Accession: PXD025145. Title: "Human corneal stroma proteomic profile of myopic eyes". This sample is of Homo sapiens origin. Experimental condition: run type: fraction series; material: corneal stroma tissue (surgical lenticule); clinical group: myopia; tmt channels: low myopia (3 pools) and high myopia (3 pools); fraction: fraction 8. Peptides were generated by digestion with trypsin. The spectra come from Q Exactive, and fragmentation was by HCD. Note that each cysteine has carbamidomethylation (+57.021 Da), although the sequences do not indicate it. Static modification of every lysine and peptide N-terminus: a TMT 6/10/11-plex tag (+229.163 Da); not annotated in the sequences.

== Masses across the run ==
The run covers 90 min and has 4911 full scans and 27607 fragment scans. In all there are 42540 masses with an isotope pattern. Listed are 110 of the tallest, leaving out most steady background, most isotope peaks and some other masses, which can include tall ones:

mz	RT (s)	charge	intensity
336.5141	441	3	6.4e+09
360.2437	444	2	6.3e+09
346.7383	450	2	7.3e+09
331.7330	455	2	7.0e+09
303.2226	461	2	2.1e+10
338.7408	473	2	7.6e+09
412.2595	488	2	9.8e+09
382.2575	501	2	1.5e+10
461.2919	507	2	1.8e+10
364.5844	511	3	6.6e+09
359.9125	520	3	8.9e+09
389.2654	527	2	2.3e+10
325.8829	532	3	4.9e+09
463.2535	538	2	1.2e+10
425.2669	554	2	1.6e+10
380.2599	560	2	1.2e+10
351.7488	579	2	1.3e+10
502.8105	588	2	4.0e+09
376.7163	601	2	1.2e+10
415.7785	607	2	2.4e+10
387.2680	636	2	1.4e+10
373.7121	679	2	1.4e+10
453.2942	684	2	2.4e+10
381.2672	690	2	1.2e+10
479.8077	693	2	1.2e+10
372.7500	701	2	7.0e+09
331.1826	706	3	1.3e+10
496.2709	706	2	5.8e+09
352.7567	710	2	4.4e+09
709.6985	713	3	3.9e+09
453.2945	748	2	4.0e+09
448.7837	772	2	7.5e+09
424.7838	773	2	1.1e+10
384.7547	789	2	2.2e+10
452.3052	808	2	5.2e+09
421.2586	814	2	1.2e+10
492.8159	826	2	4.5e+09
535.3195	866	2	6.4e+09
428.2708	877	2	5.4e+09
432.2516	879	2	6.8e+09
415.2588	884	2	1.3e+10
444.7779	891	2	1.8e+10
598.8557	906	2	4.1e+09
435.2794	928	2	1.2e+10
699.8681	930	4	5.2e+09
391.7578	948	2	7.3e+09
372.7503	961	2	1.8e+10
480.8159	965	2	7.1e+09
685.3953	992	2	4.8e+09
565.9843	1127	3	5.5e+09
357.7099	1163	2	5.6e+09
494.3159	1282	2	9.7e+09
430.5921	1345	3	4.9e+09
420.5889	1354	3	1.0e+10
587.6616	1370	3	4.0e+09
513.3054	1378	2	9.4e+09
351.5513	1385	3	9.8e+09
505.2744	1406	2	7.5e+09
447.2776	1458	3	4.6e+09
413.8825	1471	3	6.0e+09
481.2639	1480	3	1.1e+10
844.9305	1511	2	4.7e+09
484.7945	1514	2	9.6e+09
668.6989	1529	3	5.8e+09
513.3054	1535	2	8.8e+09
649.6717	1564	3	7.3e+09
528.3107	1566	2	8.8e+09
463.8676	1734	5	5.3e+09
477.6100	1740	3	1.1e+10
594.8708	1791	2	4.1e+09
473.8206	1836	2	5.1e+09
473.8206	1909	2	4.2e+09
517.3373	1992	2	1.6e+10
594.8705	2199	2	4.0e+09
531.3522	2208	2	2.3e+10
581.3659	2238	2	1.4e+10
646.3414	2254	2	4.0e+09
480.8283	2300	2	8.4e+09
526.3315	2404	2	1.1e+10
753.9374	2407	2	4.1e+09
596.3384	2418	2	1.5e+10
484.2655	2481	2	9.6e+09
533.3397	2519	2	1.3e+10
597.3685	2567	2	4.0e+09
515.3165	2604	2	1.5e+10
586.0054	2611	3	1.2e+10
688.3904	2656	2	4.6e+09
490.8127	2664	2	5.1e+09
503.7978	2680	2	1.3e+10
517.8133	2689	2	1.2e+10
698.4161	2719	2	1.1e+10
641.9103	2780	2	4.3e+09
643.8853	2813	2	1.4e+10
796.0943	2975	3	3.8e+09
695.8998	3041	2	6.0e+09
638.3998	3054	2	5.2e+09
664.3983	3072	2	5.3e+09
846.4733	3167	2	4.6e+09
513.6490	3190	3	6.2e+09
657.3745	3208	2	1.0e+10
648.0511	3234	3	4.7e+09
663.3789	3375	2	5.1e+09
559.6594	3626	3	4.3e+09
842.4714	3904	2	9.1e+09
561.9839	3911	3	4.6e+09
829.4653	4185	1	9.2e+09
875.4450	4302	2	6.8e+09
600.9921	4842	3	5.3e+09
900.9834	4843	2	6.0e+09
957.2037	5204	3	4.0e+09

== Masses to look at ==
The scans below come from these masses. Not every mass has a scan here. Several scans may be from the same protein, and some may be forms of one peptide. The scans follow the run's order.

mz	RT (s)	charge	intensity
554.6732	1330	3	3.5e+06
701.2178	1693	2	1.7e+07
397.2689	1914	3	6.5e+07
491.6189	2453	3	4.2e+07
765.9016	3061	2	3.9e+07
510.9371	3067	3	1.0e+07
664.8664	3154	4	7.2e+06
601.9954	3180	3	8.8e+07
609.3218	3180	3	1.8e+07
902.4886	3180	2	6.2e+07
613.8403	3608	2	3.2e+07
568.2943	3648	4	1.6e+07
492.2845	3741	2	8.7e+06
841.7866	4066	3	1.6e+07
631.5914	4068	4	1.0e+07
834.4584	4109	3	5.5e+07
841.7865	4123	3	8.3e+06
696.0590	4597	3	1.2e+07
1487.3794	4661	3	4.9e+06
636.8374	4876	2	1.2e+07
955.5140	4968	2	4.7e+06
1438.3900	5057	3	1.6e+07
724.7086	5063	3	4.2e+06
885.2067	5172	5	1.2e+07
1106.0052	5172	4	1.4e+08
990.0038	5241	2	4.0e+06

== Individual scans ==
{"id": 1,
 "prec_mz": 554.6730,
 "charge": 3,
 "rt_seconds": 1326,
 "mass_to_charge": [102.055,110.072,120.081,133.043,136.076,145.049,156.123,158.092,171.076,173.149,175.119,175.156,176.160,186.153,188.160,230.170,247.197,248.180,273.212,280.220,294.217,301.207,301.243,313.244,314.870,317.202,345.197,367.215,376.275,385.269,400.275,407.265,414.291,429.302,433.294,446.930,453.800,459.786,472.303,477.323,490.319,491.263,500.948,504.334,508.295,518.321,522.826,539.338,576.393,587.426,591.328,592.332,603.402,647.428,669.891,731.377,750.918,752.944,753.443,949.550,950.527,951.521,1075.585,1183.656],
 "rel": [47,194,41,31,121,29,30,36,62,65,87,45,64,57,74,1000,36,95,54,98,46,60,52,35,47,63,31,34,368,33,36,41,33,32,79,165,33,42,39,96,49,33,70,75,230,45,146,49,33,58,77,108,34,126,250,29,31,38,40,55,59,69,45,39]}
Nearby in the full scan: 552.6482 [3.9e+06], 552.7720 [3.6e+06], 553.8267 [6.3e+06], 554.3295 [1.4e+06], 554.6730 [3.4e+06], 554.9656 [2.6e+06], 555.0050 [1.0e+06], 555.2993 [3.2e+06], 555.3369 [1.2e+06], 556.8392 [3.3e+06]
ID: KPESN(deam)AVTK
Certainty: firm
Lower-ranked matches: none
Fragment ions: y1 = 376.275 | y2 = 477.323 | y3 = 576.393 | y4 = 647.428 | y8 = 1075.585 | b1 = 587.426 | b1 2+ = 294.217 | b3 2+ = 407.265 | b5 2+ = 508.295 | imm(E) = 102.055 | tag ion = 230.170

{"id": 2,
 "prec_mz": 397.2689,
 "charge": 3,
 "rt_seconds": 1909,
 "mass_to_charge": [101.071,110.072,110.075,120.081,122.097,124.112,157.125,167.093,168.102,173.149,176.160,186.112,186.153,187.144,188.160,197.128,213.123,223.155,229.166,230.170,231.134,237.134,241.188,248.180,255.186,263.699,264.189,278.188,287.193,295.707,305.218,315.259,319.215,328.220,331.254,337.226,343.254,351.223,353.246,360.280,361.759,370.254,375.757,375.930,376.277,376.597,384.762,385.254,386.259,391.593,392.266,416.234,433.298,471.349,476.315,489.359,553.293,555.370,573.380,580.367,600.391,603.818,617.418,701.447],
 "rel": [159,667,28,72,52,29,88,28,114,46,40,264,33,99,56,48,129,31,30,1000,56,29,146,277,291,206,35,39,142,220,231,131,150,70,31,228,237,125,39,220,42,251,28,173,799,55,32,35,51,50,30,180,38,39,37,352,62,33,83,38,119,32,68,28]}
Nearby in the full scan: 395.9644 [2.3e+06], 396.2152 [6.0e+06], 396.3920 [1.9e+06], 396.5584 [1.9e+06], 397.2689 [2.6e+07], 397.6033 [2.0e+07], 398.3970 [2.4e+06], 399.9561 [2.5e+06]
ID: LGSLTLK
Certainty: tentative
Lower-ranked matches: GTVLTIK (speculative)
The fragments do not clearly separate these candidates.
Fragment ions for the leading candidate: y1 = 376.277 | y2 = 489.359 | y3 2+ = 295.707 | b1 = 343.254 | b4 = 600.391 | y2-H2O = 471.349 | y3-NH3 = 573.380 | y3-NH3 2+ = 287.193 | a1 = 315.259 | parent-NH3 3+ = 391.593 | int(LTL) = 328.220 | tag ion = 230.170

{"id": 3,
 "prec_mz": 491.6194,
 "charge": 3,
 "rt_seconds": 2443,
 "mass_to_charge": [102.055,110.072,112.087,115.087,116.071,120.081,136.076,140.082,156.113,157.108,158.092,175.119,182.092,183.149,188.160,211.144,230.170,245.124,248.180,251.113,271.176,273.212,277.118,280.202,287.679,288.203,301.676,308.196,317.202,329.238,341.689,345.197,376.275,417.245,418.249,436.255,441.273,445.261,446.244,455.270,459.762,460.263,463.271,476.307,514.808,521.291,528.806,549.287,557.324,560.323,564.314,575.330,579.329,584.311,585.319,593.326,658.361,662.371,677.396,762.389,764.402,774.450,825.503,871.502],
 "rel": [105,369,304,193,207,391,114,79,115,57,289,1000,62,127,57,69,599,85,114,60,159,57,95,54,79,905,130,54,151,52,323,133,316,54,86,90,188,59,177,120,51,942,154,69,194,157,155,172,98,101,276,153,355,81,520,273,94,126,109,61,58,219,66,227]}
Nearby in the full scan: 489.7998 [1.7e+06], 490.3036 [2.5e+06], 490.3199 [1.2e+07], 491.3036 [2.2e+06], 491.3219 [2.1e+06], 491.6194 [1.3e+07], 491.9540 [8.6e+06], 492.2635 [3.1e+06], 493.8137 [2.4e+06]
ID: SERPPIFEIR
Certainty: firm
Lower-ranked matches: none
Fragment ions: y1 = 175.119 | y2 = 288.203 | y3 = 417.245 | y4 = 564.314 | y5 = 677.396 | y6 = 774.450 | y7 = 871.502 | y7 2+ = 436.255 | b1 = 317.202 | b2 = 446.244 | b3 2+ = 301.676 | b6 2+ = 455.270 | b7 2+ = 528.806 | b8 2+ = 593.326 | y1-H2O = 157.108 | y1-NH3 = 158.092 | y2-NH3 = 271.176 | b3-NH3 = 585.319 | b4-NH3 2+ = 341.689 | a2 = 418.249 | int(PI-CO) = 183.149 | int(PI) = 211.144 | int(FE) = 277.118 | int(PPI) = 308.196 | int(PPIFE) = 584.311 | imm(E) = 102.055 | imm(R-NH3) = 112.087 | imm(F) = 120.081 | tag ion = 230.170

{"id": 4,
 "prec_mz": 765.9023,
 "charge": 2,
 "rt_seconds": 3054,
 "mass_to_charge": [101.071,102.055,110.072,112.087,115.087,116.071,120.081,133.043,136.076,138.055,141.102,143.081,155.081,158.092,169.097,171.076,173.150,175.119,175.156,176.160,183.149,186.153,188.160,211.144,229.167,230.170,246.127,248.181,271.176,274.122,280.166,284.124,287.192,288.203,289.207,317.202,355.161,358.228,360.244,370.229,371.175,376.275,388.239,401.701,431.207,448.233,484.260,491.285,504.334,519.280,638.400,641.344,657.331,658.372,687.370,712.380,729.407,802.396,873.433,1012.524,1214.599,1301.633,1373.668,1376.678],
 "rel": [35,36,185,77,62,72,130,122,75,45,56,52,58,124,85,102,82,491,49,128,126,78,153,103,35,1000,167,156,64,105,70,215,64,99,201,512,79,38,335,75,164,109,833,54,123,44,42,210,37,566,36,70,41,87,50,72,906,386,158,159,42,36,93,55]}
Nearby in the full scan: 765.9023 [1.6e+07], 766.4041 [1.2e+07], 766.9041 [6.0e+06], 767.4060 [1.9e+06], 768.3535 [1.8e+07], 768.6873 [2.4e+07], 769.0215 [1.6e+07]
ID: SAMPADAPLCLR
Certainty: firm
Lower-ranked matches: none
Fragment ions: y1 = 175.119 | y2 = 288.203 | y3 = 448.233 | y5 = 658.372 | y6 = 729.407 | y9 = 1012.524 | y11 = 1214.599 | b1 = 317.202 | b2 = 388.239 | b3 = 519.280 | b5 = 687.370 | b6 = 802.396 | b7 = 873.433 | y1-NH3 = 158.092 | y2-NH3 = 271.176 | y3-NH3 = 431.207 | y5-NH3 = 641.344 | y6-NH3 = 712.380 | b2-H2O = 370.229 | a1 = 289.207 | a2 = 360.244 | a3 = 491.285 | int(PA-CO) = 141.102 | int(PA) = 169.097 | int(PL-CO) = 183.149 | int(PL) = 211.144 | int(LC-CO) = 246.127 | int(LC) = 274.122 | int(PAD) = 284.124 | int(PADA) = 355.161 | int(PLC) = 371.175 | int(PLCL) = 484.260 | imm(R-NH3) = 112.087 | imm(C(cam)) = 133.043 | tag ion = 230.170

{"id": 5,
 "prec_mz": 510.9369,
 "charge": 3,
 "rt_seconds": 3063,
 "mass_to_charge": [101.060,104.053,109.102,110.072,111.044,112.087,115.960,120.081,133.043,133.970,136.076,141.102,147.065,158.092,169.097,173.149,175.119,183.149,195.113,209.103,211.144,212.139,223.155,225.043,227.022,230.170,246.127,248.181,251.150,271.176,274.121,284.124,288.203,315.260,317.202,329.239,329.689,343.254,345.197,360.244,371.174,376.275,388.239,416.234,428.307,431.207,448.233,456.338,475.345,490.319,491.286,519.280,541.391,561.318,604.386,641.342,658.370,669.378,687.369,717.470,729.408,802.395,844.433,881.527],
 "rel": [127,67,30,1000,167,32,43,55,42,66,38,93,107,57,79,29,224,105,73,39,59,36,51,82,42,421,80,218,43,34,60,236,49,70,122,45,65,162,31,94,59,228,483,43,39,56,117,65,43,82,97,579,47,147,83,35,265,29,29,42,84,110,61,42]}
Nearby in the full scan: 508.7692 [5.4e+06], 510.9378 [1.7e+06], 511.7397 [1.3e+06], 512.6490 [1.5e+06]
Same neutral mass as scan 4, at another charge and at about the same time. Recurring here: scan 4's b3, b5, b6, y1, y2, y3, y5 and y6.
ID: SAMPADAPLCLR
Certainty: firm
Lower-ranked matches: none
Fragment ions: y1 = 175.119 | y2 = 288.203 | y3 = 448.233 | y4 = 561.318 | y5 = 658.370 | y5 2+ = 329.689 | y6 = 729.408 | y7 = 844.433 | b1 = 317.202 | b2 = 388.239 | b3 = 519.280 | b5 = 687.369 | b6 = 802.395 | y1-NH3 = 158.092 | y2-NH3 = 271.176 | y3-NH3 = 431.207 | y5-NH3 = 641.342 | a2 = 360.244 | a3 = 491.286 | int(PAD) = 284.124 | int(PLC) = 371.174 | imm(M) = 104.053 | imm(R-NH3) = 112.087 | imm(C(cam)) = 133.043 | tag ion = 230.170

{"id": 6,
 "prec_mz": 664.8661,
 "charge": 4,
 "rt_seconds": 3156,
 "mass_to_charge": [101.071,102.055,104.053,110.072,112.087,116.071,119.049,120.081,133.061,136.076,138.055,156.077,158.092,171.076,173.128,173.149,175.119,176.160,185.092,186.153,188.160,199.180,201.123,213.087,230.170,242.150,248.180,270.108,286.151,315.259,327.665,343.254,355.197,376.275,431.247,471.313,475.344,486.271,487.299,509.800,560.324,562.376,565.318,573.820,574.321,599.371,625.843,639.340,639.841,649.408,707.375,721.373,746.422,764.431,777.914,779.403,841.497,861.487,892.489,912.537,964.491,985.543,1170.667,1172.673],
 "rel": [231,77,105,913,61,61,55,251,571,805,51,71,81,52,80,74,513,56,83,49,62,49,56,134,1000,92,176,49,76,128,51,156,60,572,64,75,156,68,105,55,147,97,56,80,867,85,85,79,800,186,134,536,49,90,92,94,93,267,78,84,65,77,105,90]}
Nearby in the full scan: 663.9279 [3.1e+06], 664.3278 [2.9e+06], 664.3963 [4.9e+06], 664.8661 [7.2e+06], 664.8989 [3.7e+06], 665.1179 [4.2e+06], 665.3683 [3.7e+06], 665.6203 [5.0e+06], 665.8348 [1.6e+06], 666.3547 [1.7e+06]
ID: KGGETSEMYLIQPDSSVK
Certainty: firm
Lower-ranked matches: none
Fragment ions: y1 = 376.275 | y2 = 475.344 | y3 = 562.376 | y4 = 649.408 | y5 = 764.431 | y6 = 861.487 | y6 2+ = 431.247 | b6 2+ = 509.800 | b7 2+ = 574.321 | b8 2+ = 639.841 | b9 2+ = 721.373 | b10 2+ = 777.914 | y5-H2O = 746.422 | y7-H2O 2+ = 486.271 | b7-H2O 2+ = 565.318 | int(PD-CO) = 185.092 | int(PD) = 213.087 | int(IQ) = 242.150 | imm(Q) = 101.071 | imm(E) = 102.055 | imm(M) = 104.053 | imm(Y) = 136.076 | tag ion = 230.170

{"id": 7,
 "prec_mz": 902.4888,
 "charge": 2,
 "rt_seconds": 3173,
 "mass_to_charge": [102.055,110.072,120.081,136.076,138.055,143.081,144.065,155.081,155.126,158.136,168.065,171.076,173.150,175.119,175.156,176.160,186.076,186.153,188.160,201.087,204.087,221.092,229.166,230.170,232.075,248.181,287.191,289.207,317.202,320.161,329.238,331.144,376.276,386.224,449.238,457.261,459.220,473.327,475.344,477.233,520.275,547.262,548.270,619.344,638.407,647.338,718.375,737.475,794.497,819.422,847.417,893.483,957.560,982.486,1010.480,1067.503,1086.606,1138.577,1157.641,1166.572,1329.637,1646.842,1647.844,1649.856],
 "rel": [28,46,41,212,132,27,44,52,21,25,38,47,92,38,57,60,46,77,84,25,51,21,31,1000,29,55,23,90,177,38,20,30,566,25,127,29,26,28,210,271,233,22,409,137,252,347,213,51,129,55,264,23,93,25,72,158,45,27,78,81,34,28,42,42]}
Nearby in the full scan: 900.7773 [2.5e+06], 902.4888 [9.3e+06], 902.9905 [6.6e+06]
ID: SCAVAEYGVYVK
Certainty: firm
Lower-ranked matches: none
Fragment ions: y1 = 376.276 | y2 = 475.344 | y3 = 638.407 | y4 = 737.475 | y5 = 794.497 | y6 = 957.560 | y7 = 1086.606 | y8 = 1157.641 | b1 = 317.202 | b2 = 477.233 | b3 = 548.270 | b4 = 647.338 | b5 = 718.375 | b6 = 847.417 | b7 = 1010.480 | b8 = 1067.503 | b9 = 1166.572 | b10 = 1329.637 | b2-H2O = 459.220 | a1 = 289.207 | a2 = 449.238 | a3 = 520.275 | a4 = 619.344 | a6 = 819.422 | a7 = 982.486 | a9 = 1138.577 | parent-H2O 2+ = 893.483 | int(AE) = 201.087 | int(YG) = 221.092 | int(CA) = 232.075 | int(YGV) = 320.161 | int(CAV) = 331.144 | imm(E) = 102.055 | imm(Y) = 136.076 | tag ion = 230.170

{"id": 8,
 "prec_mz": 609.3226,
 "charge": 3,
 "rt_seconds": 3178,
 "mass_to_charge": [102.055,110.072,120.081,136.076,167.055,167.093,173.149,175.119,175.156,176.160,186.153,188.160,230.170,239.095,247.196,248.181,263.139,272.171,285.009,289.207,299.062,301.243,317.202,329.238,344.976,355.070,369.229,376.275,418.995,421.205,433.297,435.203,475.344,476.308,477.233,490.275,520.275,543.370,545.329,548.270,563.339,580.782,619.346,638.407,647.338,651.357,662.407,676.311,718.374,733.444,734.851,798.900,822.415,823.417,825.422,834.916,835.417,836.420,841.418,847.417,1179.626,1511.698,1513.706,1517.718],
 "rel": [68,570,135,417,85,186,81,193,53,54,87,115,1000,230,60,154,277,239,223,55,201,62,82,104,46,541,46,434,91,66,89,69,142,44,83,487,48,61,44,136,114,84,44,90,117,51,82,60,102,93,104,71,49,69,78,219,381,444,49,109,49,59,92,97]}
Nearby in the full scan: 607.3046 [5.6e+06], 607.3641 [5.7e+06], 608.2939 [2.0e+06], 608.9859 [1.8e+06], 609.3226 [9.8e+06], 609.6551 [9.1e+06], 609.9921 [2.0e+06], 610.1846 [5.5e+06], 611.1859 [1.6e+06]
ID: none found

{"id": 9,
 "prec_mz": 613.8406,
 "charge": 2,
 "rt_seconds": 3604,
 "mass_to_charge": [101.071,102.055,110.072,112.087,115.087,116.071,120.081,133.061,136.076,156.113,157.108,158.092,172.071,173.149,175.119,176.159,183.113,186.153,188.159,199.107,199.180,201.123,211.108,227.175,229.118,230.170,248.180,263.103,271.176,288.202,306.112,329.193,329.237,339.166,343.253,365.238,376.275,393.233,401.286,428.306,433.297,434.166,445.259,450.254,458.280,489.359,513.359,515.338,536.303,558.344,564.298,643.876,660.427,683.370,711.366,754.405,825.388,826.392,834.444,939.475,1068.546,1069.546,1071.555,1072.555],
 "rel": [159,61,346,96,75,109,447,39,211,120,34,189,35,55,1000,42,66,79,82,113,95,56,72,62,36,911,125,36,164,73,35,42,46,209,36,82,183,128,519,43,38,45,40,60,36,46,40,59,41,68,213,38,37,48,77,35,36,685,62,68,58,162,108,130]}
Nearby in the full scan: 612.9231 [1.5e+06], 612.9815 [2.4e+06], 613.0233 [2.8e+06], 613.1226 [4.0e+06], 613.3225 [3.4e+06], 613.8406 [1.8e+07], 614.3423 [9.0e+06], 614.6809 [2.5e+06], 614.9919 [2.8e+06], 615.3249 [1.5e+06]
ID: YGNFDILR
Certainty: firm
Lower-ranked matches: none
Fragment ions: y1 = 175.119 | y2 = 288.202 | y3 = 401.286 | y7 = 834.444 | b1 = 393.233 | b2 = 450.254 | b3 = 564.298 | b4 = 711.366 | b5 = 826.392 | b6 = 939.475 | y1-H2O = 157.108 | y1-NH3 = 158.092 | y2-NH3 = 271.176 | a1 = 365.238 | a3 = 536.303 | a4 = 683.370 | int(GN) = 172.071 | int(IL-CO) = 199.180 | int(DI-CO) = 201.123 | int(IL) = 227.175 | int(DI) = 229.118 | int(FD) = 263.103 | int(GNFD) = 434.166 | imm(R-NH3) = 112.087 | imm(F) = 120.081 | imm(Y) = 136.076 | tag ion = 230.170

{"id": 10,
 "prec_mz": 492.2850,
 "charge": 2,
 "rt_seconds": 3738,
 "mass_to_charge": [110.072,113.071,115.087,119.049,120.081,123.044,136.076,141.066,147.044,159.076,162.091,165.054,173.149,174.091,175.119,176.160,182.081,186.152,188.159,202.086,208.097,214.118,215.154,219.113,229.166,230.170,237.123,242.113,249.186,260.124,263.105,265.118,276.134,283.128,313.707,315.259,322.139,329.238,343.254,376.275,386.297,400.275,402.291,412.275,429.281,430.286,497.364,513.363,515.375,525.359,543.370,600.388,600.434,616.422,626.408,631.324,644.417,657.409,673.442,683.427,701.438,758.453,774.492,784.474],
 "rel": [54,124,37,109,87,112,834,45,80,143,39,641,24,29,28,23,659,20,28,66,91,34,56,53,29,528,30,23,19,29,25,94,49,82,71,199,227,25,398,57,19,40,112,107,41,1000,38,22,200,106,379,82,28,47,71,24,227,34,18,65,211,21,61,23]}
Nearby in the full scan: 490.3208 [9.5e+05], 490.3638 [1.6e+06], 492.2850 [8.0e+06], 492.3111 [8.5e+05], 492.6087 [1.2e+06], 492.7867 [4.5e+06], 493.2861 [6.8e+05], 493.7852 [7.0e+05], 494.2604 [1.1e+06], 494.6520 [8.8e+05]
ID: LSITGTY
Certainty: firm
Lower-ranked matches: none
Fragment ions: y1 = 182.081 | y2 = 283.128 | b1 = 343.254 | b2 = 430.286 | b3 = 543.370 | b4 = 644.417 | b5 = 701.438 | y2-H2O = 265.118 | y3-H2O = 322.139 | b2-H2O = 412.275 | b3-H2O = 525.359 | b4-H2O = 626.408 | b5-H2O = 683.427 | b6-H2O = 784.474 | a1 = 315.259 | a2 = 402.291 | a3 = 515.375 | a4 = 616.422 | a5 = 673.442 | int(TG-H2O) = 141.066 | int(TG) = 159.076 | int(TGT-H2O) = 242.113 | int(TGT) = 260.124 | imm(Y) = 136.076 | tag ion = 230.170

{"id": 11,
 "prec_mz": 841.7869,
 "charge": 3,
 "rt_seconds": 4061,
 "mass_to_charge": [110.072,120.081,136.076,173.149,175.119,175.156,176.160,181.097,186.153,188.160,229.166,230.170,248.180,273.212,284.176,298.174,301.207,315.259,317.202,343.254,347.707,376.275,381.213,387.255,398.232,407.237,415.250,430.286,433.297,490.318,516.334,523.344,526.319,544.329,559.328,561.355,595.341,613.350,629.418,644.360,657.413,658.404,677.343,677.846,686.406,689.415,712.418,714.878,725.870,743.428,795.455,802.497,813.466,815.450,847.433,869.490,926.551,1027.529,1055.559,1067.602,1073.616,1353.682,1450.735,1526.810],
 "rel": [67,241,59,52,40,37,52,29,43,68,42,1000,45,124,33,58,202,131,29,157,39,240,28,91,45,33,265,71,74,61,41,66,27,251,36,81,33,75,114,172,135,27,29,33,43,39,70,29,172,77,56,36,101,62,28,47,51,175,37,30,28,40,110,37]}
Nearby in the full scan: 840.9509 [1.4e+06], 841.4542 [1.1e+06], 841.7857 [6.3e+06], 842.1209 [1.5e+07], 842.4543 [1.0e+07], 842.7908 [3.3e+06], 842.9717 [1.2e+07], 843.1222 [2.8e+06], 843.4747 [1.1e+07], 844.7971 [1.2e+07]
ID: ANPTVTLFPPSSEELQANK + a sodium ion in place of a proton (+21.982 Da) (site open)
Certainty: good
Lower-ranked matches: none
Fragment ions: y1 = 376.275 | y2 = 490.318 | y3 = 561.355 | y4 = 689.415 | y5 = 802.497 | y10 = 1353.682 | y10 2+ = 677.343 | y11 = 1450.735 | y11 2+ = 725.870 | b1 = 301.207 | b2 = 415.250 | b4 = 613.350 | b5 = 712.418 | b6 = 813.466 | b7 = 926.551 | b8 = 1073.616 | y3-NH3 = 544.329 | y13-NH3 2+ = 847.433 | b4-H2O = 595.341 | b6-H2O = 795.455 | a1 = 273.212 | a2 = 387.255 | int(PTV) = 298.174 | imm(F) = 120.081 | tag ion = 230.170 | y10 2+ M+1 = 677.846

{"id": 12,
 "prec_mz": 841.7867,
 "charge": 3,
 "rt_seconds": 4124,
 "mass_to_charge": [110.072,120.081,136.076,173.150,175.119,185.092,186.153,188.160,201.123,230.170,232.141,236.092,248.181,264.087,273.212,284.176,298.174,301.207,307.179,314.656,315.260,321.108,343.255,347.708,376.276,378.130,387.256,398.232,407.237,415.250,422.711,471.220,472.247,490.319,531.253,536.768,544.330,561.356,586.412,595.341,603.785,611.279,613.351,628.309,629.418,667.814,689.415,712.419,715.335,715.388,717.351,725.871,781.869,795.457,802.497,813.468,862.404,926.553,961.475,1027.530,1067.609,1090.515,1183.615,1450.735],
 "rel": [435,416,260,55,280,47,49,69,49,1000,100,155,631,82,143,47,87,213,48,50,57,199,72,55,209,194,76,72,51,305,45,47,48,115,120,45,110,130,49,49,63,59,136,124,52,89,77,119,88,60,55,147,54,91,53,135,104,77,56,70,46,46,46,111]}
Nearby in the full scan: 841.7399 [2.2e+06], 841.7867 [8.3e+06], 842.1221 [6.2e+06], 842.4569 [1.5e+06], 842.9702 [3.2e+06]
The same precursor as scan 11. Shared peaks include scan 11's b7, y1, y2, y3, y4, y5, y11 and y11 2+.
ID: ANPTVTLFPPSSEELQANK with a sodium ion in place of a proton (+21.982 Da) (unlocalised)
Certainty: good
Lower-ranked matches: none
Fragment ions: y1 = 376.276 | y2 = 490.319 | y3 = 561.356 | y4 = 689.415 | y5 = 802.497 | y11 = 1450.735 | y11 2+ = 725.871 | b1 = 301.207 | b2 = 415.250 | b4 = 613.351 | b5 = 712.419 | b6 = 813.468 | b7 = 926.553 | y3-NH3 = 544.330 | y11-NH3 2+ = 717.351 | b4-H2O = 595.341 | b6-H2O = 795.457 | a1 = 273.212 | a2 = 387.256 | int(PTV) = 298.174 | imm(F) = 120.081 | tag ion = 230.170

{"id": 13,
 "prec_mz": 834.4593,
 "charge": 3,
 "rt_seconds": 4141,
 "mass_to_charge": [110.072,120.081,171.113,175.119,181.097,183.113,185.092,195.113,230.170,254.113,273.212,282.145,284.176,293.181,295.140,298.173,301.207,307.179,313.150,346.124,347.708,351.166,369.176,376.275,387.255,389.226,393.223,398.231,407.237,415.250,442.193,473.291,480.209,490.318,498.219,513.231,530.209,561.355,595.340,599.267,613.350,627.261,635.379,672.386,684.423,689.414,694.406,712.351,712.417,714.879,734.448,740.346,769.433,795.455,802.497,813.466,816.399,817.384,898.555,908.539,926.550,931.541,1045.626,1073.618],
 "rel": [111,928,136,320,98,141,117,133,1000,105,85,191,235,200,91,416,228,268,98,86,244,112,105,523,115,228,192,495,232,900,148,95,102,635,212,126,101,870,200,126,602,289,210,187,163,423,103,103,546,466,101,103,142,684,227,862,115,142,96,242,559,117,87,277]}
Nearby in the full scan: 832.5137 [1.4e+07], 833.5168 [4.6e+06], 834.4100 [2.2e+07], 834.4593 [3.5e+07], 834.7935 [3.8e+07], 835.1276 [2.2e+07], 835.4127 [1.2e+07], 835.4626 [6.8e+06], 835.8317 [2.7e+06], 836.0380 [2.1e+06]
Against scan 12, the neutral mass is about 21.98 Da lighter. Shared peaks include that scan's b5, b6, b7, y1, y2, y3, y4 and y5. Shifted by that mass, divided by the ion's charge: scan 12's y11 2+ to 714.879.
ID: ANPTVTLFPPSSEELQANK
Certainty: firm
Lower-ranked matches: none
Fragment ions: y1 = 376.275 | y2 = 490.318 | y3 = 561.355 | y4 = 689.414 | y5 = 802.497 | y6 = 931.541 | y11 2+ = 714.879 | b1 = 301.207 | b2 = 415.250 | b4 = 613.350 | b5 = 712.417 | b6 = 813.466 | b7 = 926.550 | b8 = 1073.618 | y2-NH3 = 473.291 | y4-NH3 = 672.386 | b4-H2O = 595.340 | b5-H2O = 694.406 | b6-H2O = 795.455 | b7-H2O = 908.539 | a1 = 273.212 | a2 = 387.255 | a5 = 684.423 | a7 = 898.555 | a8 = 1045.626 | int(PS) = 185.092 | int(PP) = 195.113 | int(PPS) = 282.145 | int(NPT-H2O) = 295.140 | int(PTV) = 298.173 | int(NPT) = 313.150 | int(SEE) = 346.124 | int(PPSS) = 369.176 | int(PPSSE) = 498.219 | int(PSSEE) = 530.209 | int(PPSSEE) = 627.261 | imm(F) = 120.081 | tag ion = 230.170

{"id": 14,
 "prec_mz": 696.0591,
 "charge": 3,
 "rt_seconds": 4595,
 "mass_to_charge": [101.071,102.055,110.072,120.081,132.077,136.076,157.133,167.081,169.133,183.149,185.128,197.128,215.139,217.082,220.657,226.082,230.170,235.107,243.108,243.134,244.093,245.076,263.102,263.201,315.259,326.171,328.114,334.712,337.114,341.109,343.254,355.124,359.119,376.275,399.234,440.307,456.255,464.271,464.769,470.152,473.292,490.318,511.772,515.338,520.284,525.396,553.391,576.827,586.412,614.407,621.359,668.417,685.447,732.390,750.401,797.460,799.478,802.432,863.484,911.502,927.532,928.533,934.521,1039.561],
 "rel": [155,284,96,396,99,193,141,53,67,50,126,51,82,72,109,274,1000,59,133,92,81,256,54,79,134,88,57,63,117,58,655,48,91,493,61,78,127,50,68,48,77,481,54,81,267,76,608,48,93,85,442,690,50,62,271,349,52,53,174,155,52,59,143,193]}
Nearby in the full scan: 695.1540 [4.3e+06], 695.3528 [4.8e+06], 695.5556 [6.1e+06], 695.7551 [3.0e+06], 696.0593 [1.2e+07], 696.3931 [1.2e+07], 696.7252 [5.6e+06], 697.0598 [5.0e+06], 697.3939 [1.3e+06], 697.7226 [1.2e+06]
ID: LPIDENQLALEMNK
Certainty: firm
Lower-ranked matches: none
Fragment ions: y1 = 376.275 | y2 = 490.318 | y3 = 621.359 | y4 = 750.401 | y5 = 863.484 | y6 = 934.521 | b1 = 343.254 | b2 = 440.307 | b3 = 553.391 | b4 = 668.417 | b5 = 797.460 | b6 = 911.502 | b7 = 1039.561 | y2-NH3 = 473.292 | y4-H2O = 732.390 | a1 = 315.259 | a3 = 525.396 | int(LA-CO) = 157.133 | int(LA) = 185.128 | int(LE-CO) = 215.139 | int(DE-CO) = 217.082 | int(EN-H2O) = 226.082 | int(NQ) = 243.108 | int(LE) = 243.134 | int(EN) = 244.093 | int(DE) = 245.076 | int(PID) = 326.171 | int(DEN-H2O) = 341.109 | int(DEN) = 359.119 | imm(Q) = 101.071 | imm(E) = 102.055 | tag ion = 230.170

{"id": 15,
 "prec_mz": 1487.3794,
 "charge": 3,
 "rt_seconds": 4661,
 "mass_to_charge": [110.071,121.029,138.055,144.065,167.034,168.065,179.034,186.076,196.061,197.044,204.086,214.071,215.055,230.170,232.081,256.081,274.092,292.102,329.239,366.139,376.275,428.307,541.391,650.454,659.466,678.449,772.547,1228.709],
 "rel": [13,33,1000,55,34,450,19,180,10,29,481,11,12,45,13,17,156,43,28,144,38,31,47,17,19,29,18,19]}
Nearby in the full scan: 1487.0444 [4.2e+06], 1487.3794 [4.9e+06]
ID: not identified

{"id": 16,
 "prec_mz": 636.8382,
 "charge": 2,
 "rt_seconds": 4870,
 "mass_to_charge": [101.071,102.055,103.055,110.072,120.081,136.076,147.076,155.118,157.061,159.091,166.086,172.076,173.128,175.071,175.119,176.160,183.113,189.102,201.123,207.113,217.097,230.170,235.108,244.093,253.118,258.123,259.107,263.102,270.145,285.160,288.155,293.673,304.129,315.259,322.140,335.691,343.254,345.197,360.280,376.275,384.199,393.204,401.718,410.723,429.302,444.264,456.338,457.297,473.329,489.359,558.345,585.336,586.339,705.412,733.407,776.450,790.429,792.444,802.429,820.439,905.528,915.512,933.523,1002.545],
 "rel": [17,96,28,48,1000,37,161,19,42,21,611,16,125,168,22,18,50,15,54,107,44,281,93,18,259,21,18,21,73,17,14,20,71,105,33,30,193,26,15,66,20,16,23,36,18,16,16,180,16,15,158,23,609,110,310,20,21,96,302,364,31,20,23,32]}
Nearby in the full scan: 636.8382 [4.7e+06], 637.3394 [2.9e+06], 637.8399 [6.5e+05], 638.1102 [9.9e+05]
ID: INEFSISSF
Certainty: firm
Lower-ranked matches: none
Fragment ions: y1 = 166.086 | y2 = 253.118 | b1 = 343.254 | b2 = 457.297 | b3 = 586.339 | b4 = 733.407 | b5 = 820.439 | b6 = 933.523 | y2-H2O = 235.108 | y3-H2O = 322.140 | b5-H2O = 802.429 | b6-H2O = 915.512 | b7-H2O = 1002.545 | a1 = 315.259 | a2 = 429.302 | a3 = 558.345 | a4 = 705.412 | a5 = 792.444 | a6 = 905.528 | int(SS-CO) = 147.076 | int(SS-H2O) = 157.061 | int(SI-CO) = 173.128 | int(SS) = 175.071 | int(SI-H2O) = 183.113 | int(SI) = 201.123 | int(NE) = 244.093 | int(SIS-H2O) = 270.145 | int(SIS) = 288.155 | imm(E) = 102.055 | imm(F) = 120.081 | tag ion = 230.170

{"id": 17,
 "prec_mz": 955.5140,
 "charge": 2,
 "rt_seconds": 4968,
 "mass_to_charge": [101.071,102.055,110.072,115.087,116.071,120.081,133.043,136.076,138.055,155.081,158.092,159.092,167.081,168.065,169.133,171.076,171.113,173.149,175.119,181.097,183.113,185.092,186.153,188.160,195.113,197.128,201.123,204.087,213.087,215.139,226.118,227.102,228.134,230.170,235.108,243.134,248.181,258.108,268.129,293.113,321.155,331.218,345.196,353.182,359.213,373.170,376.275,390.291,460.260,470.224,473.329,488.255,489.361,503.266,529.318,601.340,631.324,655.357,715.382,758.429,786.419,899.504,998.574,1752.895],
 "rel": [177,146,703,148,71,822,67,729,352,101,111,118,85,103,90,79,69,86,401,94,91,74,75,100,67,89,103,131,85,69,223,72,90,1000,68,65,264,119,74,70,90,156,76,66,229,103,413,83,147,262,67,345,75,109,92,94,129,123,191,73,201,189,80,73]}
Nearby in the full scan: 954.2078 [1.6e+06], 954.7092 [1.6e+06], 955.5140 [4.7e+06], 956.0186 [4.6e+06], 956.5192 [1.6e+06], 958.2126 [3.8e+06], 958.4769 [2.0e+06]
ID: EEINALVQELGFYR
Certainty: firm
Lower-ranked matches: none
Fragment ions: y1 = 175.119 | y5 = 655.357 | b1 = 359.213 | b2 = 488.255 | b3 = 601.340 | b4 = 715.382 | b5 = 786.419 | b6 = 899.504 | b7 = 998.574 | y1-NH3 = 158.092 | y2-NH3 = 321.155 | a1 = 331.218 | a2 = 460.260 | a5 = 758.429 | imm(Q) = 101.071 | imm(E) = 102.055 | imm(F) = 120.081 | imm(Y) = 136.076 | tag ion = 230.170

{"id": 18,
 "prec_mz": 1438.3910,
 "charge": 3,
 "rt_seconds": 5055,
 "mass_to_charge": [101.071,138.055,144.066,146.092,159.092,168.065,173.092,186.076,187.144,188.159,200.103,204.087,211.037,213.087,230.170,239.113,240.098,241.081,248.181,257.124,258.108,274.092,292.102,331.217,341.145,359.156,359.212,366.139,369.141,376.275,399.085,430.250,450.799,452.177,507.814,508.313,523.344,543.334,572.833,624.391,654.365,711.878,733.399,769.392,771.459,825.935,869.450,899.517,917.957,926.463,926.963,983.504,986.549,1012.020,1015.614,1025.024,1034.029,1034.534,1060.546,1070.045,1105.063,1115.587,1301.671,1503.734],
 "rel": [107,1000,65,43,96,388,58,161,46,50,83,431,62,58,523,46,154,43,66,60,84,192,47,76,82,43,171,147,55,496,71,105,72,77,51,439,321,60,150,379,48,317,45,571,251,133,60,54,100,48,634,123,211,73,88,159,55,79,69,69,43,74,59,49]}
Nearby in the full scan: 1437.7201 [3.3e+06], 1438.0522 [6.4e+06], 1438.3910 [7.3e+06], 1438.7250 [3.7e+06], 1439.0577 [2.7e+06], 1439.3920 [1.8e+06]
ID: EALKDEYDDLSDLTAAQQETLSDWESQFTFK picked at isotope +2
Certainty: firm
Lower-ranked matches: none
Fragment ions: y1 = 376.275 | y2 = 523.344 | y3 = 624.391 | y4 = 771.459 | y5 = 899.517 | y6 = 986.549 | y7 = 1115.587 | y8 = 1301.671 | y10 = 1503.734 | b1 = 359.212 | b2 = 430.250 | b3 = 543.334 | b4 2+ = 450.799 | b5 = 1015.614 | b5 2+ = 508.313 | b6 2+ = 572.833 | b7 2+ = 654.365 | b8 2+ = 711.878 | b9 2+ = 769.392 | b10 2+ = 825.935 | b11 2+ = 869.450 | b12 2+ = 926.963 | b13 2+ = 983.504 | b14 2+ = 1034.029 | b16 2+ = 1105.063 | b12-H2O 2+ = 917.957 | b14-H2O 2+ = 1025.024 | b15-H2O 2+ = 1060.546 | a1 = 331.217 | int(TA) = 173.092 | int(AQ) = 200.103 | int(QE-H2O) = 240.098 | int(QQ) = 257.124 | int(QE) = 258.108 | int(QET-H2O) = 341.145 | int(QET) = 359.156 | imm(Q) = 101.071 | imm(W) = 159.092 | tag ion = 230.170 | b14 2+ M+1 = 1034.534

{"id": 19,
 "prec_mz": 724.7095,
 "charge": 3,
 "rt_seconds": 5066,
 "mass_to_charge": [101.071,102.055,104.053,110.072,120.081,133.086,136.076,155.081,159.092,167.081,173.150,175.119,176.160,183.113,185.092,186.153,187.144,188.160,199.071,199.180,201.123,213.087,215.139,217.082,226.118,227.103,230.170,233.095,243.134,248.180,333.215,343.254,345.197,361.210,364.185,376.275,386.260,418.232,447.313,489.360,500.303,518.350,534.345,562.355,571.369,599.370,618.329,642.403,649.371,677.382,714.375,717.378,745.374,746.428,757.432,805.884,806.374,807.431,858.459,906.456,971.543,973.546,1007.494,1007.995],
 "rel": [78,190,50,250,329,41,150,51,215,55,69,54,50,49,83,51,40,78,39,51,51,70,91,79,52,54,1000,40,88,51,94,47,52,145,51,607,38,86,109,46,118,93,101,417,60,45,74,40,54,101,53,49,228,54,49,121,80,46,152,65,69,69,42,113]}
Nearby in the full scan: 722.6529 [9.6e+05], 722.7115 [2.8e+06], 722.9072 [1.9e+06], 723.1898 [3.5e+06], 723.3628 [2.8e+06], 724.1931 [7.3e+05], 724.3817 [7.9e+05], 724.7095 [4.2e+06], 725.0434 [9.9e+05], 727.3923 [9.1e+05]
ID: MGPTELLIEMEDWK, carrying a sodium ion in place of a proton (+21.982 Da) at an undetermined site
Certainty: good
Lower-ranked matches: none
Fragment ions: y1 = 376.275 | y2 = 562.355 | y3 = 677.382 | y9 2+ = 714.375 | y13 2+ = 906.456 | b1 = 361.210 | b2 = 418.232 | b5 = 745.374 | b6 = 858.459 | b7 = 971.543 | a1 = 333.215 | a5 = 717.378 | imm(E) = 102.055 | imm(M) = 104.053 | imm(W) = 159.092 | tag ion = 230.170

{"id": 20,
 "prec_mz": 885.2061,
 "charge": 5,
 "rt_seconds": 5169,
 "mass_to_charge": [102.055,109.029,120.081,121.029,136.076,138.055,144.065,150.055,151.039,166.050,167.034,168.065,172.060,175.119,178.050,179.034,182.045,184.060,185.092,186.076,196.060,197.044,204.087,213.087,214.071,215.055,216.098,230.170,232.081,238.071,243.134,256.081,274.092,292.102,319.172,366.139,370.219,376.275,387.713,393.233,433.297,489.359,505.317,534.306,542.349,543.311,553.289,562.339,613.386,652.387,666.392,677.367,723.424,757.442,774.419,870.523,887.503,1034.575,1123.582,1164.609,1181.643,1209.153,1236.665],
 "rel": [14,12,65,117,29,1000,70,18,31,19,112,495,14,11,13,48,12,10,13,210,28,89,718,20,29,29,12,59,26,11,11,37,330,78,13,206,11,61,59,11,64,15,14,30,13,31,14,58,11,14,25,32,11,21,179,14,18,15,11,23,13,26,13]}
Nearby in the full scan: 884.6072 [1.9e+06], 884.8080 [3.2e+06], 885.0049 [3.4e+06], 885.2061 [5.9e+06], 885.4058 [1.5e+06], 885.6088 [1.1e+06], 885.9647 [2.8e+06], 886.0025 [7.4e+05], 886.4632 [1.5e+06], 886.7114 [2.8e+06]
ID: no reliable match

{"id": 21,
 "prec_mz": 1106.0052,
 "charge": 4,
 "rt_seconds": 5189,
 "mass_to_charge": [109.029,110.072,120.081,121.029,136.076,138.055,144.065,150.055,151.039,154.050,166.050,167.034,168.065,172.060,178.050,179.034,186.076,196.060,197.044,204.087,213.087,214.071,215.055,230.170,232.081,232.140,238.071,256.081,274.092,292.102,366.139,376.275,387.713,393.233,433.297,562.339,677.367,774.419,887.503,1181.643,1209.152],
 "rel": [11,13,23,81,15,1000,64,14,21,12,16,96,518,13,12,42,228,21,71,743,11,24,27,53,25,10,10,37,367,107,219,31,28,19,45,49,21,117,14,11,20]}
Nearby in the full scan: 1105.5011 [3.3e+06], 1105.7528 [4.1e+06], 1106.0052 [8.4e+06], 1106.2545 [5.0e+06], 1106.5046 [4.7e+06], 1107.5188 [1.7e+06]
ID: not identified

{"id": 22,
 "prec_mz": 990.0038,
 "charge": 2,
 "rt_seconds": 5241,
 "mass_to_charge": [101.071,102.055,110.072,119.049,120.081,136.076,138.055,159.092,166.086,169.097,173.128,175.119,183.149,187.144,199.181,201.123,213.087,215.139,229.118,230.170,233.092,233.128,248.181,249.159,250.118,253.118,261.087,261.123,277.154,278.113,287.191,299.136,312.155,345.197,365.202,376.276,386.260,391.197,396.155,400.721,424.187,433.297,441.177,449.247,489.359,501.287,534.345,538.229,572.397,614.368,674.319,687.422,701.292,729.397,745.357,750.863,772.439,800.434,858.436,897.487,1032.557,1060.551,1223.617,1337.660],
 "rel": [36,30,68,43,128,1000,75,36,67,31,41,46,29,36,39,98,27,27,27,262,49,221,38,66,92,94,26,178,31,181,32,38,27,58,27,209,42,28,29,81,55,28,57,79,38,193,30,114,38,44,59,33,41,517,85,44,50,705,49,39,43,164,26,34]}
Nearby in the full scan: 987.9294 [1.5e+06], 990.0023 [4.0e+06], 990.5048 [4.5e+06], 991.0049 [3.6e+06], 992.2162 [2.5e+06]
ID: GVDLDAPYYNYIISF
Certainty: firm
Lower-ranked matches: none
Fragment ions: y1 = 166.086 | y2 = 253.118 | b1 = 287.191 | b2 = 386.260 | b3 = 501.287 | b4 = 614.368 | b5 = 729.397 | b6 = 800.434 | b7 = 897.487 | b8 = 1060.551 | b9 = 1223.617 | b10 = 1337.660 | a6 = 772.439 | a8 = 1032.557 | int(AP) = 169.097 | int(IS-CO) = 173.128 | int(IS) = 201.123 | int(DL) = 229.118 | int(PY-CO) = 233.128 | int(YI-CO) = 249.159 | int(YN-CO) = 250.118 | int(PY) = 261.123 | int(YI) = 277.154 | int(YN) = 278.113 | int(NYI) = 391.197 | int(PYY) = 424.187 | int(YYN) = 441.177 | int(PYYN) = 538.229 | int(PYYNY) = 701.292 | imm(F) = 120.081 | imm(Y) = 136.076 | tag ion = 230.170

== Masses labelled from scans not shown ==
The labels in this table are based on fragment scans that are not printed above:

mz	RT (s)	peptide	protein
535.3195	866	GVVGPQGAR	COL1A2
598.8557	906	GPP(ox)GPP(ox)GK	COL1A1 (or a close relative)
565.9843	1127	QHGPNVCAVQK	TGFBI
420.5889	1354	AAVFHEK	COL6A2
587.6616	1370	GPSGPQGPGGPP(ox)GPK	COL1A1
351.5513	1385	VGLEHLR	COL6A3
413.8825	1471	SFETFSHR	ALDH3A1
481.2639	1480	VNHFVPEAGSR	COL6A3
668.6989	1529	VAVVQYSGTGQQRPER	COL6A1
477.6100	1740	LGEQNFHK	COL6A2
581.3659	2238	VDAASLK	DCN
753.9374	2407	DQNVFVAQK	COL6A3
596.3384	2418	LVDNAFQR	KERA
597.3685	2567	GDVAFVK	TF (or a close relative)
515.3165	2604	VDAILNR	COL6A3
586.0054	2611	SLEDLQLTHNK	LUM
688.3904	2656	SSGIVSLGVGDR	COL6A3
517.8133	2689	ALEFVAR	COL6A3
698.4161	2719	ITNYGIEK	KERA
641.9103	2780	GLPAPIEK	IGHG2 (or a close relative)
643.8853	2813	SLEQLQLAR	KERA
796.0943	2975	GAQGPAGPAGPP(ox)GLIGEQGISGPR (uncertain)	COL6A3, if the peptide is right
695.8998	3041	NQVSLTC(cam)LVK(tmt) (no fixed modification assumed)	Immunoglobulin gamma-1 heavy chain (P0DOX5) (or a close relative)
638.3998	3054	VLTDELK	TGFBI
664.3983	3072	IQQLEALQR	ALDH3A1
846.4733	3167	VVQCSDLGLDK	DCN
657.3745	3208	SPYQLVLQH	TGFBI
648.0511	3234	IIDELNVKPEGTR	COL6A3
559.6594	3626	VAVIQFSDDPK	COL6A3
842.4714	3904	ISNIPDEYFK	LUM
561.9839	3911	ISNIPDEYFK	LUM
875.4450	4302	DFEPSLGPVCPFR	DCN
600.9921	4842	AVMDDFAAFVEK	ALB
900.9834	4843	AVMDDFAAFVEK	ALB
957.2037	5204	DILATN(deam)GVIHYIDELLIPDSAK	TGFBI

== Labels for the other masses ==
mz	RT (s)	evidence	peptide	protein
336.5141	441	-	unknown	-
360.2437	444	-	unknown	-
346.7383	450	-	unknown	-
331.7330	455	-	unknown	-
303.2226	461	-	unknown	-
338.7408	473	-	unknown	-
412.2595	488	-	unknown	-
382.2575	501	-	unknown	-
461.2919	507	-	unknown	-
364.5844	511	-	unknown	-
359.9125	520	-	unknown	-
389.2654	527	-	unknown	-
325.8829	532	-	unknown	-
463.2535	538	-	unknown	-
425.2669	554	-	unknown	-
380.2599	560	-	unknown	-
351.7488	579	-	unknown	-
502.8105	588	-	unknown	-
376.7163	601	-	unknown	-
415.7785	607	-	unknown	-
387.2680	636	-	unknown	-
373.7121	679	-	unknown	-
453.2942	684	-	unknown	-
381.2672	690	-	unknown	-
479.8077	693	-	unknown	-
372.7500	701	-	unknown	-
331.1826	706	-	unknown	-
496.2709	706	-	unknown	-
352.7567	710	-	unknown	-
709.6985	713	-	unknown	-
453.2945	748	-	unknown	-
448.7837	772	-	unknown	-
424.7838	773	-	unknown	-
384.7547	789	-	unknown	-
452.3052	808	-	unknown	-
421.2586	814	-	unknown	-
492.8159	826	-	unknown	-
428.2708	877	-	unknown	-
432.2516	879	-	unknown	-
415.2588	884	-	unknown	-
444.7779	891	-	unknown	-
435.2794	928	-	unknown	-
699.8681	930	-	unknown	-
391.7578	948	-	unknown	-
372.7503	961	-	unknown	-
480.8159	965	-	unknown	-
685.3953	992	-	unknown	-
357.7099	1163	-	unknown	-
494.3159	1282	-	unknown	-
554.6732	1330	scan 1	KPESN(deam)AVTK	MAP4
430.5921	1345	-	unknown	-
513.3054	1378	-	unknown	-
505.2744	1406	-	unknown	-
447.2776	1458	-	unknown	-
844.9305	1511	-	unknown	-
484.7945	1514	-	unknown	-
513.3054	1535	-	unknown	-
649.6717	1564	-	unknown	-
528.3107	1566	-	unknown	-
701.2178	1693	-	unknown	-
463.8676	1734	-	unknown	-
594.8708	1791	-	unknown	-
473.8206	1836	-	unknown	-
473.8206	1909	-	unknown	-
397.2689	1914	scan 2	LGSLTLK (uncertain)	-
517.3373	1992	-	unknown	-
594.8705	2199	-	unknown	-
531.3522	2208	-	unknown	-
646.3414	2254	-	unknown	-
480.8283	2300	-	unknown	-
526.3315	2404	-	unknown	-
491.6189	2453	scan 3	SERPPIFEIR	LRP1
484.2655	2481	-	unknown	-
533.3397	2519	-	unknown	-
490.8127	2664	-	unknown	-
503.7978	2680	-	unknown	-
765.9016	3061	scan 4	SAMPADAPLCLR	FMOD
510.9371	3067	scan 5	SAMPADAPLCLR	FMOD
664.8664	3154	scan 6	KGGETSEMYLIQPDSSVK	FGB
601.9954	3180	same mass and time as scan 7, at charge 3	SCAVAEYGVYVK	HP (or a close relative)
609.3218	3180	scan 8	unknown	-
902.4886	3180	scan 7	SCAVAEYGVYVK	HP (or a close relative)
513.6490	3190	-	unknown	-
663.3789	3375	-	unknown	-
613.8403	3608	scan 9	YGNFDILR	MME
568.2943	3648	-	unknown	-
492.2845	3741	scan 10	LSITGTY	SERPINA1
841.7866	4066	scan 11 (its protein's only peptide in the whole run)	ANPTVTLFPPSSEELQANK with a sodium ion in place of a proton (+21.982 Da) (unlocalised)	Immunoglobulin lambda-1 light chain (P0DOX8) (or a close relative) (rests on one peptide)
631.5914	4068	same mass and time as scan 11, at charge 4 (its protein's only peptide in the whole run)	ANPTVTLFPPSSEELQANK and a sodium ion in place of a proton (+21.982 Da), position not fixed by the fragments	Immunoglobulin lambda-1 light chain (P0DOX8) (or a close relative) (rests on one peptide)
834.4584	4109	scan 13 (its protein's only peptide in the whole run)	ANPTVTLFPPSSEELQANK	Immunoglobulin lambda-1 light chain (P0DOX8) (or a close relative) (rests on one peptide)
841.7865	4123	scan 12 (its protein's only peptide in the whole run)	ANPTVTLFPPSSEELQANK with a sodium ion in place of a proton (+21.982 Da) (unlocalised)	Immunoglobulin lambda-1 light chain (P0DOX8) (or a close relative) (rests on one peptide)
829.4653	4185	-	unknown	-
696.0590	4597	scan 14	LPIDENQLALEMNK	MME
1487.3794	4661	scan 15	unknown	-
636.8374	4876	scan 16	INEFSISSF	FMOD
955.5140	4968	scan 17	EEINALVQELGFYR	SELENOM
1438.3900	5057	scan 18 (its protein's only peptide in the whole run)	EALKDEYDDLSDLTAAQQETLSDWESQFTFK picked at isotope +2	PGRMC1 (rests on one peptide)
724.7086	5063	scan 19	MGPTELLIEMEDWK plus a sodium ion in place of a proton (+21.982 Da), site not determined	FGB
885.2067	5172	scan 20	unknown	-
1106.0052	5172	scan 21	unknown	-
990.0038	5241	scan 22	GVDLDAPYYNYIISF	LRP1

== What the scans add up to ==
- Scans 3 and 22: 2 peptides of Prolow-density lipoprotein receptor-related protein 1 (LRP1, Q07954). These scans cover residues 784-793 and 1595-1609 of its 4544 residues.
- Scans 4, 5 and 16: 2 peptides of Fibromodulin (FMOD, Q06828). These scans cover residues 325-333 and 358-369 of its 376 residues.
- Scans 6 and 19: 2 peptides of Fibrinogen beta chain (FGB, P02675). These scans cover residues 247-264 and 335-348 of its 491 residues.
- Scans 9 and 14: 2 peptides of Neprilysin (MME, P08473). These scans cover residues 104-111 and 262-275 of its 750 residues.